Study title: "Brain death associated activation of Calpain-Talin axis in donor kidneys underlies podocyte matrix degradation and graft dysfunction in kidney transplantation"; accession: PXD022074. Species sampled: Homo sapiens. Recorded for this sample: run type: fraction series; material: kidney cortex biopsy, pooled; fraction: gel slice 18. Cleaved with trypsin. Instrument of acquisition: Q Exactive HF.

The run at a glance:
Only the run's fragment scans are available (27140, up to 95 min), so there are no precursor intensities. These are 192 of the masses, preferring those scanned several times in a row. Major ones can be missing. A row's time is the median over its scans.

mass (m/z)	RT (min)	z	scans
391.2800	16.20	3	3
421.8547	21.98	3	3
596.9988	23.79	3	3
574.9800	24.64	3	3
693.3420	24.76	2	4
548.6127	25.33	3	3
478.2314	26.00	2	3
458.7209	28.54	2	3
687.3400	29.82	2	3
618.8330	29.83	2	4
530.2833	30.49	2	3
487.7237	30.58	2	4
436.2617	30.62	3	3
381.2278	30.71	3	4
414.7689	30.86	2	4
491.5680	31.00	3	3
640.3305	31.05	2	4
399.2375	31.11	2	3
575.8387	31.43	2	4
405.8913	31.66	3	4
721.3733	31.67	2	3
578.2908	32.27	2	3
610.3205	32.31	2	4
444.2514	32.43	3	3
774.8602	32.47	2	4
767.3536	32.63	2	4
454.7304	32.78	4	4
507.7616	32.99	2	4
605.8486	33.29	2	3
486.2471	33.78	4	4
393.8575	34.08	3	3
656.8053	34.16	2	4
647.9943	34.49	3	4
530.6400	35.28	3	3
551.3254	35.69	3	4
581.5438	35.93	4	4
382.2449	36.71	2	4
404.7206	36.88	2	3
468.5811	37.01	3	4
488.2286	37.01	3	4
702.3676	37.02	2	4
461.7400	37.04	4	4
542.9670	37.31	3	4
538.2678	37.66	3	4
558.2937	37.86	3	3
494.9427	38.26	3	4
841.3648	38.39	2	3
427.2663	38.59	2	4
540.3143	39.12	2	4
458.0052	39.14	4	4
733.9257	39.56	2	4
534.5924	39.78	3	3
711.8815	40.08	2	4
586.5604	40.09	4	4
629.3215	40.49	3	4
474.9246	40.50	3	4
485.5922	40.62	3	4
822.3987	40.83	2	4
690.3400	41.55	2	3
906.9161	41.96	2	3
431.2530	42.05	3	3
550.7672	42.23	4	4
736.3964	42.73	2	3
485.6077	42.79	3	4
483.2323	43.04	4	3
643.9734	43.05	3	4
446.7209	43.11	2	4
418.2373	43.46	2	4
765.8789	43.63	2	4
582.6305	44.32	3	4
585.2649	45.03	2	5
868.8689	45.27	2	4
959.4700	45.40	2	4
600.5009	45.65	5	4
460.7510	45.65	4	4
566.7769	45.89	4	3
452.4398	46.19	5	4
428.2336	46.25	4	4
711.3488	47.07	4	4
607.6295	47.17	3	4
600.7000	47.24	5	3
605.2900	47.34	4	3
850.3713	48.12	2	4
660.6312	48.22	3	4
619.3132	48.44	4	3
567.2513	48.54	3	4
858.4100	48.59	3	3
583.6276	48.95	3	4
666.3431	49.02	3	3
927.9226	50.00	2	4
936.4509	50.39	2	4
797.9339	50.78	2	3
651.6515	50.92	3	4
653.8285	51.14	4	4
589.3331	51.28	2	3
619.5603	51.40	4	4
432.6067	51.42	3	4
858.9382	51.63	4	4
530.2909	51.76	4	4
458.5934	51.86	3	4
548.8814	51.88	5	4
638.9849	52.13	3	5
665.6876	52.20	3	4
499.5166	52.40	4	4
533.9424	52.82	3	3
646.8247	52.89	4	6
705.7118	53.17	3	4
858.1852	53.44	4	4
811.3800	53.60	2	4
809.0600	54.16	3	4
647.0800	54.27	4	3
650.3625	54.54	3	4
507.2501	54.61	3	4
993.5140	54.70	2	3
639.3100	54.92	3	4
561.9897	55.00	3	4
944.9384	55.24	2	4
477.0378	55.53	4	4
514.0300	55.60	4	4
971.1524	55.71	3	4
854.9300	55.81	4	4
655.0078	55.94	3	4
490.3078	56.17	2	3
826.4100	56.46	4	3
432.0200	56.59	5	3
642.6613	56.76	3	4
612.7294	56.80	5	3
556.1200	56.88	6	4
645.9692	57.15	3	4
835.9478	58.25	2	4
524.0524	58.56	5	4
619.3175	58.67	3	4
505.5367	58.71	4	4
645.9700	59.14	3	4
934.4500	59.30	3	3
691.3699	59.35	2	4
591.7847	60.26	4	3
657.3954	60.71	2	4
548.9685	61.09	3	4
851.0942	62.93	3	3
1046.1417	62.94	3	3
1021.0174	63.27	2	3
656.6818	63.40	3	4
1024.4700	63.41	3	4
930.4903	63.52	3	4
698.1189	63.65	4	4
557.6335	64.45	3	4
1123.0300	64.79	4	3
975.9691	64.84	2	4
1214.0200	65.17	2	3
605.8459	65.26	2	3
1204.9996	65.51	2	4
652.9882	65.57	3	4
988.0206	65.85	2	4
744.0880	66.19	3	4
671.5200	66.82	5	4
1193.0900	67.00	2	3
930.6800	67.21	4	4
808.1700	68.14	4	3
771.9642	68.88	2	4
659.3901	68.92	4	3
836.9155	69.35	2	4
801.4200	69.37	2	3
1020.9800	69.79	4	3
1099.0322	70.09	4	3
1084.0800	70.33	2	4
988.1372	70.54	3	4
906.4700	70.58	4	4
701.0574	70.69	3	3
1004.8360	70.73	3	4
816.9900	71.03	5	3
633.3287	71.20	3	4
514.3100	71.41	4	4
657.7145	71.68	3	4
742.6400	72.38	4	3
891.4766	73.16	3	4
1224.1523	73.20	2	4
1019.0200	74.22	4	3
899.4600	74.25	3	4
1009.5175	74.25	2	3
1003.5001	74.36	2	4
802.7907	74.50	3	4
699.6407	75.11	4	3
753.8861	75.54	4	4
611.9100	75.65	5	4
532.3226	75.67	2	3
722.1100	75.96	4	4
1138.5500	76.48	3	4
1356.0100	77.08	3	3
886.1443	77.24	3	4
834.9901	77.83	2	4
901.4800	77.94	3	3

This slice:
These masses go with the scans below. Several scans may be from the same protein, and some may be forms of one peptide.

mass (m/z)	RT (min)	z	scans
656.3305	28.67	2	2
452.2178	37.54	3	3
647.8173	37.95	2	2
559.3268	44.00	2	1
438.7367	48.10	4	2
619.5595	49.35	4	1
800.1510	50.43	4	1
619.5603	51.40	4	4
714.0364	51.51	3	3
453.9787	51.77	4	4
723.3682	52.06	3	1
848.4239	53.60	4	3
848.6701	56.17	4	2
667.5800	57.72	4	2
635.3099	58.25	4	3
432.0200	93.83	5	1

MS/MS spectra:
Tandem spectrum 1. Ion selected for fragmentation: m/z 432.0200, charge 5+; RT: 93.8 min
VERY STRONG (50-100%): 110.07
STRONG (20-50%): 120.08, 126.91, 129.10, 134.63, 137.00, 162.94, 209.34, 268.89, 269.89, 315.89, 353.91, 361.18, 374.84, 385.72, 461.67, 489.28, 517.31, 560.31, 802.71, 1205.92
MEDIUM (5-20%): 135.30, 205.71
Match: HNGPEHWHKDFPIAKGER selected as M+1
Probability correct: 45%
Alternatives: HN[Deamidated]GPEHWHKDFPIAKGER - 10%
Protein: Carbonic anhydrase 2 (CA2, P00918), if the peptide is right
Explained peaks (top candidate): H immonium 110.07; y5 560.31; F immonium 120.08; y3 361.18; y4 489.28; y7(2+) 385.72

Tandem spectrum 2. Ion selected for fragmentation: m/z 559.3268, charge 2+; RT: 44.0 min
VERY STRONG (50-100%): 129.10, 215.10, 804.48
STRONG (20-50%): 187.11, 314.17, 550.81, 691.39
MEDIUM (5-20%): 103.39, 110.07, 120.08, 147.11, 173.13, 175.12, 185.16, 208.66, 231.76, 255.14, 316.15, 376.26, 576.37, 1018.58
Match: VDVLDSIKTK
Probability correct: 99%
Alternatives: none found
Protein: Carbonic anhydrase 2 (CA2, P00918)
Explained peaks: y1-18 129.10; b2 215.10; y7 804.48; y6 691.39; a2 187.11; p-17(2+) 550.81; b3 314.17; y9 1018.58; y3 376.26; y5 576.37; y1 147.11; internal LDS 316.15

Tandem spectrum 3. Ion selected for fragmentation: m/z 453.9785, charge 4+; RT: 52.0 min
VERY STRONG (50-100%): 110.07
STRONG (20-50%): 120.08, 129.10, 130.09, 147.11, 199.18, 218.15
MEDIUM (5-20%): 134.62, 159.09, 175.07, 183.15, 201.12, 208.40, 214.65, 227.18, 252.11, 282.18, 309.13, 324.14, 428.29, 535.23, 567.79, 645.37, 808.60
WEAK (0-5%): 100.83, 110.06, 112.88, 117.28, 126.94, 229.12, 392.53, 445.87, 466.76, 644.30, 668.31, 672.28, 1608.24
Match: HNGPEHWHKDFPIAK
Probability correct: 99%
Alternatives: none found
Protein: Carbonic anhydrase 2 (CA2, P00918)
Explained peaks: H immonium 110.07; y1-18 129.10; y1 147.11; y2 218.15; F immonium 120.08; y1-17 130.09; y4 428.29; internal HW 324.14; b5 535.23; b2 252.11; W immonium 159.09; y4(2+) 214.65; b3 309.13; y2-17 201.12; internal PIA 282.18

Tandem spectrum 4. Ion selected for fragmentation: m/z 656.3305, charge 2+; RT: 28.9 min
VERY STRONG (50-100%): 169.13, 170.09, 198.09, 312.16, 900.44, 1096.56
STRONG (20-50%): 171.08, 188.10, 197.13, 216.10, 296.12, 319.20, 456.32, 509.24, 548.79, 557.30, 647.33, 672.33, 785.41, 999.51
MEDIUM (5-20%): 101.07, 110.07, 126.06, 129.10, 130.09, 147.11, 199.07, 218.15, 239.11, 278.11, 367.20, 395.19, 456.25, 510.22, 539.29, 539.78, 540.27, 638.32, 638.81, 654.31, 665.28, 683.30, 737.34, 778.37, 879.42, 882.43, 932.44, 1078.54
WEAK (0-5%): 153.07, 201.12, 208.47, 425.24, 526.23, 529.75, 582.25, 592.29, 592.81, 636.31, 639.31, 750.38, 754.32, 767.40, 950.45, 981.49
Match: QSPVDIDTHTAK
Probability correct: 99%
Alternatives: none found
Protein: Carbonic anhydrase 2 (CA2, P00918)
Explained peaks: y8 900.44; internal PV-28 169.13; y10 1096.56; internal PVD 312.16; b2-18 198.09; y10(2+) 548.79; y6 672.33; y5 557.30; y7 785.41; a2 188.10; b2 216.10; y9 999.51; b3-17 296.12; internal PV 197.13; y3 319.20; b5-18 509.24; p-18(2+) 647.33; y2 218.15; y8-18 882.43; b2-17 199.07; y1-18 129.10; y4 456.25; y1 147.11; b5-17 510.22; internal TH 239.11; H immonium 110.07; b7-18 737.34; y10-18(2+) 539.78; y1-17 130.09; y5-18 539.29; b4-17 395.19; y6-18 654.31; a1 101.07; y9-18 981.49; internal PVDI 425.24; y7-18 767.40; y2-17 201.12

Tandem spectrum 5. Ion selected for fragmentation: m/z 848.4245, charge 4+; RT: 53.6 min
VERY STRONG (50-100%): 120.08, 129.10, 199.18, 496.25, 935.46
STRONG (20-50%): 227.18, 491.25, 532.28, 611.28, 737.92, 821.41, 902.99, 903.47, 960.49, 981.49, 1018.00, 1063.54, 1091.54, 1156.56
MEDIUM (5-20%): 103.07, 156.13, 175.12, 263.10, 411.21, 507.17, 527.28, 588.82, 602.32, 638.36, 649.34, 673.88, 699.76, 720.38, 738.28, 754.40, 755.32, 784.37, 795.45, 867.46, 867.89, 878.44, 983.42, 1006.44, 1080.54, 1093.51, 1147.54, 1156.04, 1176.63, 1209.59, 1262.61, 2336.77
Match: ILNNGHAFNVEFDDSQDKAVLKGGPLDGTYR
Probability correct: 99%
Alternatives: none found
Protein: Carbonic anhydrase 2 (CA2, P00918)
Explained peaks: y9 935.46; y4 496.25; a2 199.18; F immonium 120.08; y10 1063.54; y20(2+) 1091.54; y5 611.28; y18(2+) 960.49; y7 821.41; b9 981.49; y17(2+) 902.99; y14(2+) 737.92; b9(2+) 491.25; y19(2+) 1018.00; b2 227.18; y10(2+) 532.28; y11 1176.63; y8 878.44; y7(2+) 411.21; y21(2+) 1156.04; b7 720.38; b10 1080.54; y17(3+) 602.32; internal EFDD 507.17; b6 649.34; y21-17(2+) 1147.54; y13(2+) 673.88; b8 867.46; y12(2+) 638.36; y23(2+) 1262.61; b11 1209.59; y11(2+) 588.82; y15(2+) 795.45; y1 175.12; internal FD 263.10

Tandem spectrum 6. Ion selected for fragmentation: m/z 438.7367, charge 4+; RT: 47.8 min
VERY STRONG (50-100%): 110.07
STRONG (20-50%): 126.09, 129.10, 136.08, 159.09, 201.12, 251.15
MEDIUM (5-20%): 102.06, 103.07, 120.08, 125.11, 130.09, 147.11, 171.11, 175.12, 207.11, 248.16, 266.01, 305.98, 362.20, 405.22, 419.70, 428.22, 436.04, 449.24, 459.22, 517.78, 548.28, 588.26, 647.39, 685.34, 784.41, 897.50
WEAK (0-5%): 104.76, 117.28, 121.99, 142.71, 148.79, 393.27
Match: [Acetyl]-KYAAELHLVHWNTK
Probability correct: 90%
Alternatives: none found
Protein: Carbonic anhydrase 2 (CA2, P00918)
Explained peaks: H immonium 110.07; W immonium 159.09; y1-18 129.10; Y immonium 136.08; internal LH 251.15; b7-17(2+) 419.70; y8(2+) 517.78; y1 147.11; y4 548.28; y5 685.34; b1 171.11; y1-17 130.09; b7(2+) 428.22; b5-17 588.26; E immonium 102.06; y7 897.50; y6 784.41; b4-17 459.22; y2 248.16; y7(2+) 449.24; y3 362.20; b3 405.22

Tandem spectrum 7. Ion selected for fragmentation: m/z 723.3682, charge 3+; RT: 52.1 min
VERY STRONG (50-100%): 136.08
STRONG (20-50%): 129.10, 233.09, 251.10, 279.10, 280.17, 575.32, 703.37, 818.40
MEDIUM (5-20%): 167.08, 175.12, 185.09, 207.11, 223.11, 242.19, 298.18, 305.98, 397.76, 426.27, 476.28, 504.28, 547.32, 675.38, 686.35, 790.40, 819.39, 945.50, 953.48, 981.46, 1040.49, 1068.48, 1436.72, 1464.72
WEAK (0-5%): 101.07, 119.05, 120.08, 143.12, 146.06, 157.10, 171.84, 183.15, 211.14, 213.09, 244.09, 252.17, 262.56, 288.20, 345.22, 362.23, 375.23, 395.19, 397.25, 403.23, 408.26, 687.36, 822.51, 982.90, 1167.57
Match: YDPSLKPLSVSYDQAT[Formyl]SLR
Probability correct: 55%
Alternatives: YDPSLKPLSVSYDQATS[Formyl]LR - 35%
Protein: Carbonic anhydrase 2 (CA2, P00918)
Explained peaks (top candidate): Y immonium 136.08; a2 251.10; y7 818.40; b2 279.10; y5 575.32; y6 703.37; internal PSL-18 280.17; y4 504.28; y9 1068.48; y13 1464.72; internal PSL 298.18; y8 981.46; y1 175.12; internal PS 185.09; internal LK 242.19; b6-18 686.35; internal PSLK 426.27; y17(2+) 945.50; internal PS-18 167.08; Q immonium 101.07; internal PL-28 183.15; internal PL 211.14; internal DQ 244.09; y2 288.20; internal PS-28 157.10; y10 1167.57; y3 375.23; internal PLSV 397.25

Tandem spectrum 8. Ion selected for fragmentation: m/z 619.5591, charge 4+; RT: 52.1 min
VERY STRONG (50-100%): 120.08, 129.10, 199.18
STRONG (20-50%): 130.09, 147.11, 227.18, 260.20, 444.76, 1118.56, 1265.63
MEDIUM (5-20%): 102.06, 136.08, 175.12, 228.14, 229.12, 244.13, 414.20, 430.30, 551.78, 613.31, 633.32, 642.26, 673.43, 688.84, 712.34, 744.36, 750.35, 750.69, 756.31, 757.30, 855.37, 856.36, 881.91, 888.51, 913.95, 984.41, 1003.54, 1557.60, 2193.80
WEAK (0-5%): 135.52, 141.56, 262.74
Match: ILNN[Deamidated]GHAFNVEFDDSQDKAVLK
Probability correct: 40%
Alternatives: ILNNGHAFN[Deamidated]VEFDDSQDKAVLK - 35%; ILN[Deamidated]NGHAFNVEFDDSQDKAVLK - 10%
Protein: Carbonic anhydrase 2 (CA2, P00918)
Explained peaks (top candidate): a2 199.18; F immonium 120.08; y1-18 129.10; y1 147.11; b2 227.18; y1-17 130.09; y8(2+) 444.76; y10 1118.56; y11 1265.63; y2 260.20; y8 888.51; y11(2+) 633.32; y12-18(2+) 688.84; y6 673.43; y4 430.30; y19(3+) 712.34; E immonium 102.06; y9 1003.54; internal VE 229.12; y20(3+) 750.35

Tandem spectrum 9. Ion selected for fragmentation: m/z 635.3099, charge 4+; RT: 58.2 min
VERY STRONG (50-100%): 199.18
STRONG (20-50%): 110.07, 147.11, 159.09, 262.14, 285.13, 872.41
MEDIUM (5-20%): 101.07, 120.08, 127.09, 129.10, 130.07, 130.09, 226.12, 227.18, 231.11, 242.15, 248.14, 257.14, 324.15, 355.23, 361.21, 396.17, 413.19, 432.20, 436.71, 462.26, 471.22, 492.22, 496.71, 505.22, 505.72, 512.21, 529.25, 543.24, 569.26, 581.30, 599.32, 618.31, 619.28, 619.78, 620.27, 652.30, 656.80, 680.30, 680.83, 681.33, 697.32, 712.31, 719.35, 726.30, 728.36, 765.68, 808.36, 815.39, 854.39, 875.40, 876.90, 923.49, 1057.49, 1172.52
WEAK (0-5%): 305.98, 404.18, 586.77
Match: LIQFHFHWGSLDGQGSEHTVDK
Probability correct: 99%
Alternatives: none found
Protein: Carbonic anhydrase 2 (CA2, P00918)
Explained peaks: a2 199.18; H immonium 110.07; W immonium 159.09; y8 872.41; internal FH 285.13; y2 262.14; y1 147.11; Q immonium 101.07; b2 227.18; y1-17 130.09; y1-18 129.10; y10 1057.49; y5 599.32; y4 462.26; y11 1172.52; b3 355.23; y10(2+) 529.25; y9-17(2+) 492.22; internal FH-28 257.14; y3 361.21; internal IQ 242.15; internal FHF 432.20; b10-18(2+) 618.31; F immonium 120.08; y6 728.36; y8(2+) 436.71; internal QFH 413.19; y16(2+) 876.90; b7 923.49; y8-18 854.39; internal HW 324.15; y7 815.39; y5-18 581.30; internal FHW 471.22; y15(2+) 808.36; internal FHFH 569.26; y11(2+) 586.77

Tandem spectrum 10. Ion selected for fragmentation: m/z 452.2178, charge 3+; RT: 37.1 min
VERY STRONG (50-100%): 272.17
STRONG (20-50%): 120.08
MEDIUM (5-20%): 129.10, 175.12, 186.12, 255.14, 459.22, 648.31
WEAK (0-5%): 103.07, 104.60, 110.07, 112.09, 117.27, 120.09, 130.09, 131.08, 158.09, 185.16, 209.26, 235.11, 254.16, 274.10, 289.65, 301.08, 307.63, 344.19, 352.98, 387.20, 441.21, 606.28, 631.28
Match: GKSADFTNFDPR
Probability correct: 99%
Alternatives: none found
Protein: Carbonic anhydrase 2 (CA2, P00918)
Explained peaks: y2 272.17; F immonium 120.08; y1 175.12; b2 186.12; b5 459.22; b3-18 255.14; y5 648.31; b6 606.28; y2-18 254.16; internal SAD 274.10; y1-17 158.09; b4 344.19; y5-17 631.28; R-17 immonium 112.09; y3 387.20; b5-18 441.21

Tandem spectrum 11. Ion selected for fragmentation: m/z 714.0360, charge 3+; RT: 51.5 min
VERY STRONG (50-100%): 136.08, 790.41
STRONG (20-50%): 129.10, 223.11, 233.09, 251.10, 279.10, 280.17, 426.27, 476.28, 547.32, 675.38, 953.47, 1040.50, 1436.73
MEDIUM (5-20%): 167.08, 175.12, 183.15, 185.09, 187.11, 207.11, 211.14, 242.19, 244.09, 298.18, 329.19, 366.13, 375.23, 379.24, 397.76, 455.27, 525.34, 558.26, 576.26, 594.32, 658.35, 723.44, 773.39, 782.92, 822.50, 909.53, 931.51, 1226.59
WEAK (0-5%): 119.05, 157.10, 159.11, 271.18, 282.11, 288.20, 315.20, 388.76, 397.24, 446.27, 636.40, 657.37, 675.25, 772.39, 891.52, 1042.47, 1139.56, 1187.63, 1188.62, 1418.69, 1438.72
Match: YDPSLKPLSVSYDQATSLR
Probability correct: 99%
Alternatives: none found
Protein: Carbonic anhydrase 2 (CA2, P00918)
Explained peaks: Y immonium 136.08; y7 790.41; y5 547.32; y6 675.38; a2 251.10; y4 476.28; y9 1040.50; y13 1436.73; b2 279.10; y8 953.47; internal PSL-18 280.17; internal PSLK 426.27; internal PSL 298.18; y6-17 658.35; y1 175.12; y3 375.23; internal PS 185.09; internal PS-18 167.08; internal LK 242.19; y7-17 773.39; y17(2+) 931.51; y11 1226.59; b11(2+) 594.32; y14(2+) 782.92; internal PL-28 183.15; internal DQ 244.09; internal SV 187.11; b5-18 558.26; internal PL 211.14; internal SYD 366.13; y6-18(2+) 329.19; b5 576.26; internal PS-28 157.10; y10 1139.56; internal PLSV 397.24; internal PSLKPL 636.40; y2 288.20; b11 1187.63; y7-18 772.39; y6-18 657.37; y2-17 271.18; internal SV-28 159.11

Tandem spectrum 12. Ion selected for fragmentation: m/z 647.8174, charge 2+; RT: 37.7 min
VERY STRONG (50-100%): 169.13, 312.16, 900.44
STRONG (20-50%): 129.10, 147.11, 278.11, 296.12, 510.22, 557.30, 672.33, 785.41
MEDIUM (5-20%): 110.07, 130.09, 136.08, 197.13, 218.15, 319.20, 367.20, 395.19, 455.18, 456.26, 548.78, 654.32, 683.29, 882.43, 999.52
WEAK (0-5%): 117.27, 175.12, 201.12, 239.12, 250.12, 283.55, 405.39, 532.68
Against scan 4, this peptide measures about 17.03 Da lighter. The peaks in common include scan 4's y3, y4, y5, y6, y7, y8, y9 and y10(2+).
Match: [Gln->pyro-Glu]-QSPVDIDTHTAK
Probability correct: 99%
Alternatives: none found
Protein: Carbonic anhydrase 2 (CA2, P00918)
Explained peaks: internal PVD 312.16; internal PV-28 169.13; y8 900.44; y6 672.33; b3 296.12; y1-18 129.10; y7 785.41; b3-18 278.11; y5 557.30; b5 510.22; y1 147.11; H immonium 110.07; y3 319.20; a4 367.20; y9 999.52; b4 395.19; y4 456.26; y8-18 882.43; y10(2+) 548.78; y1-17 130.09; internal DTHT 455.18; y2 218.15; y6-18 654.32; internal PV 197.13; y2-17 201.12

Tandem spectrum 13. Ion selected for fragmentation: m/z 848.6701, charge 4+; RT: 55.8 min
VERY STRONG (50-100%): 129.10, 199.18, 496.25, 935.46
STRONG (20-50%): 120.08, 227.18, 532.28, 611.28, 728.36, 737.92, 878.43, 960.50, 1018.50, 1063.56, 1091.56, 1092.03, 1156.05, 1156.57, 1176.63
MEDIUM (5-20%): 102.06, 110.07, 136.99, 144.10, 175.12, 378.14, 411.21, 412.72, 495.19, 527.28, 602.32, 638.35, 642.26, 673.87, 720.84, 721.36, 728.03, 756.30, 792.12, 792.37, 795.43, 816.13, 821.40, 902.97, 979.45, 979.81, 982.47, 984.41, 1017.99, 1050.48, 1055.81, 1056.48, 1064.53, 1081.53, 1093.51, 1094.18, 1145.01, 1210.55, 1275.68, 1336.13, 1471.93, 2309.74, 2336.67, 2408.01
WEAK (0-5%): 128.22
Relative to scan 5, this peptide measures about 0.98 Da heavier. Recurring here: that scan's y12(2+), y13(2+), y14(2+), y17(2+), y17(3+), y18(2+), y20(2+) and y21(2+). Moved by the same mass: that scan's b7 to 721.36, b9 to 982.47, b10 to 1081.53.
Match: ILNN[Deamidated]GHAFNVEFDDSQDKAVLKGGPLDGTYR
Probability correct: 80%
Alternatives: ILN[Deamidated]NGHAFNVEFDDSQDKAVLKGGPLDGTYR - 15%
Protein: Carbonic anhydrase 2 (CA2, P00918)
Explained peaks (top candidate): y9 935.46; a2 199.18; y4 496.25; y10 1063.56; y18(2+) 960.50; y20(2+) 1091.56; b2 227.18; y11 1176.63; y8 878.43; F immonium 120.08; y10(2+) 532.28; y5 611.28; y21(2+) 1156.05; y14(2+) 737.92; y29(4+) iso1 792.37; y17(2+) 902.97; y7(2+) 411.21; b9 982.47; y29(3+) 1055.81; y12 1275.68; b19-17(2+) 1050.48; y13(2+) 673.87; y30(3+) 1093.51; y17(3+) 602.32; y20(3+) 728.03; b10-17 1064.53; H immonium 110.07; y7 821.40; y1 175.12; b10 1081.53; E immonium 102.06; y15(2+) 795.43; y29(4+) 792.12; b7 721.36; y12(2+) 638.35

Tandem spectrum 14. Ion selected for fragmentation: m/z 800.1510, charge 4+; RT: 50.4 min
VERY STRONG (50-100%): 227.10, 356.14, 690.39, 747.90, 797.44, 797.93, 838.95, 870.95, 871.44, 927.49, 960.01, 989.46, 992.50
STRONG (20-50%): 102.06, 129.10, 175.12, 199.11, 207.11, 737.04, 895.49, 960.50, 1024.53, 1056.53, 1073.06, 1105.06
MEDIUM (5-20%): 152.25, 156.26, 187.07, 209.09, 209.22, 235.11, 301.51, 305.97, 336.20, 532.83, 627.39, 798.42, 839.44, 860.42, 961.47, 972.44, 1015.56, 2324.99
Match: KLNFNGEGEPEELM[Oxidation]VDNWRPAQPLKNR
Probability correct: 90%
Alternatives: none found
Protein: Carbonic anhydrase 2 (CA2, P00918)
Explained peaks: b9 989.46; y14(2+) 870.95; internal EPE 356.14; y12(2+) 747.90; y11(2+) 690.39; y15(2+) 927.49; y14-64(2+) 838.95; E immonium 102.06; y18(3+) 737.04; y15-64(2+) 895.49; y18-64(2+) 1073.06; y17-64(2+) 1024.53; y17(2+) 1056.53; y18(2+) 1105.06; y1 175.12; b9-17 972.44; y5 627.39; b8 860.42; a9 961.47

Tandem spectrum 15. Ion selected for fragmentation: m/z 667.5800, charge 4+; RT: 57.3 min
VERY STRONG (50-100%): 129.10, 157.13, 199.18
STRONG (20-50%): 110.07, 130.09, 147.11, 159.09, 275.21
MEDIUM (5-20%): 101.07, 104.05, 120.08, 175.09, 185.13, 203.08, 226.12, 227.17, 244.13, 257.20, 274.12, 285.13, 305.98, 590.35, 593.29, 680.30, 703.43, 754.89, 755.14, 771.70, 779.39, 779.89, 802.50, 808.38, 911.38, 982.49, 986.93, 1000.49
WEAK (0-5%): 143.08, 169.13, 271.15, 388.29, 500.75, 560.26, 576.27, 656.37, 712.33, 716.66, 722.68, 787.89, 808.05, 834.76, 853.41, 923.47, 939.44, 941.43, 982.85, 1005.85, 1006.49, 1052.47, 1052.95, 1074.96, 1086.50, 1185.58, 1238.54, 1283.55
Match: LIQFHFHWGSLDGQGSEHTVDKK selected as M+1
Probability correct: 70%
Alternatives: LIQ[Deamidated]FHFHWGSLDGQGSEHTVDKK - 10%
Protein: Carbonic anhydrase 2 (CA2, P00918), if the peptide is right
Explained peaks (top candidate): y1-18 129.10; a2 199.18; y2 275.21; y1 147.11; H immonium 110.07; y1-17 130.09; W immonium 159.09; y5 590.35; b2 227.17; F immonium 120.08; Q immonium 101.07; y9 1000.49; y9-18 982.49; y11(2+) 593.29; y15(2+) iso1 779.89; y15(2+) 779.39; y2-18 257.20; y11 1185.58; b15-18(2+) 853.41; y9(2+) 500.75; b7 923.47; internal QFHF 560.26

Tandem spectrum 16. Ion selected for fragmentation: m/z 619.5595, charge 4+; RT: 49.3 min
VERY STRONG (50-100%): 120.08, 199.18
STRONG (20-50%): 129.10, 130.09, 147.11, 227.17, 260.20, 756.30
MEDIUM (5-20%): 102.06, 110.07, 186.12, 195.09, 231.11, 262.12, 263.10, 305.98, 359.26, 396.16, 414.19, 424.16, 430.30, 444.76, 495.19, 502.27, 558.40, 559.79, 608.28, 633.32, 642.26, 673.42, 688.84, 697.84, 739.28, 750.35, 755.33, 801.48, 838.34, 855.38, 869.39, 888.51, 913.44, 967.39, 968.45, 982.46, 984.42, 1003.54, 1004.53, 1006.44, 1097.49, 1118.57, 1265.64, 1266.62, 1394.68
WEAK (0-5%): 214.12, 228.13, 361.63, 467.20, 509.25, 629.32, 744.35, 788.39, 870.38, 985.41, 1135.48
Match: ILNN[Deamidated]GHAFNVEFDDSQDKAVLK
Probability correct: 80%
Alternatives: ILN[Deamidated]NGHAFNVEFDDSQDKAVLK - 15%
Protein: Carbonic anhydrase 2 (CA2, P00918)
Explained peaks (top candidate): a2 199.18; F immonium 120.08; y1 147.11; y1-18 129.10; y1-17 130.09; y2 260.20; b2 227.17; y10 1118.57; E immonium 102.06; y11 1265.64; y8(2+) 444.76; H immonium 110.07; y5 558.40; y11(2+) 633.32; y8 888.51; y4 430.30; y9 1003.54; y6 673.42; y9(2+) 502.27; y10(2+) 559.79; y12(2+) 697.84; internal NN[Deamidated]GH 424.16; y3 359.26; y12-18(2+) 688.84; internal FD 263.10; internal NV-28 186.12; y20(3+) 750.35; y16(2+) 913.44; y7 801.48; internal GH 195.09; internal FN 262.12; y12 1394.68; internal NV 214.12; internal LN 228.13

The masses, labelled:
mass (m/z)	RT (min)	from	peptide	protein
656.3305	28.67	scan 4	QSPVDIDTHTAK	CA2
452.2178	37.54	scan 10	GKSADFTNFDPR	CA2
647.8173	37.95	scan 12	[Gln->pyro-Glu]-QSPVDIDTHTAK	CA2
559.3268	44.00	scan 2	VDVLDSIKTK	CA2
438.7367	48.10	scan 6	[Acetyl]-KYAAELHLVHWNTK	CA2
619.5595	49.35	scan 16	ILNN[Deamidated]GHAFNVEFDDSQDKAVLK (site uncertain)	CA2
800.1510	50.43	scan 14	KLNFNGEGEPEELM[Oxidation]VDNWRPAQPLKNR	CA2
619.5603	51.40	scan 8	ILNN[Deamidated]GHAFNVEFDDSQDKAVLK (site uncertain)	CA2
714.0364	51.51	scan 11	YDPSLKPLSVSYDQATSLR	CA2
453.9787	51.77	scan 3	HNGPEHWHKDFPIAK	CA2
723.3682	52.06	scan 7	YDPSLKPLSVSYDQAT[Formyl]SLR (site uncertain)	CA2
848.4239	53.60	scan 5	ILNNGHAFNVEFDDSQDKAVLKGGPLDGTYR	CA2
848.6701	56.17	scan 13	ILNN[Deamidated]GHAFNVEFDDSQDKAVLKGGPLDGTYR (site uncertain)	CA2
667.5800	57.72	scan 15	LIQFHFHWGSLDGQGSEHTVDKK selected as M+1 (uncertain)	CA2, if the peptide is right
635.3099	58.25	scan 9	LIQFHFHWGSLDGQGSEHTVDK	CA2
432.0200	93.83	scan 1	HNGPEHWHKDFPIAKGER selected as M+1 (only a guess)	CA2, if the peptide is right

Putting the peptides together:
- Scans 2, 3, 4, 5, 6, 7, 8, 9, 10, 11, 12, 13, 14 and 16: 10 peptides of Carbonic anhydrase 2 (CA2, P00918). These scans cover residues 10-24, 28-111, 113-126, 160-181 and 227-253 of its 260 residues. Scans 1 and 15 may belong here too.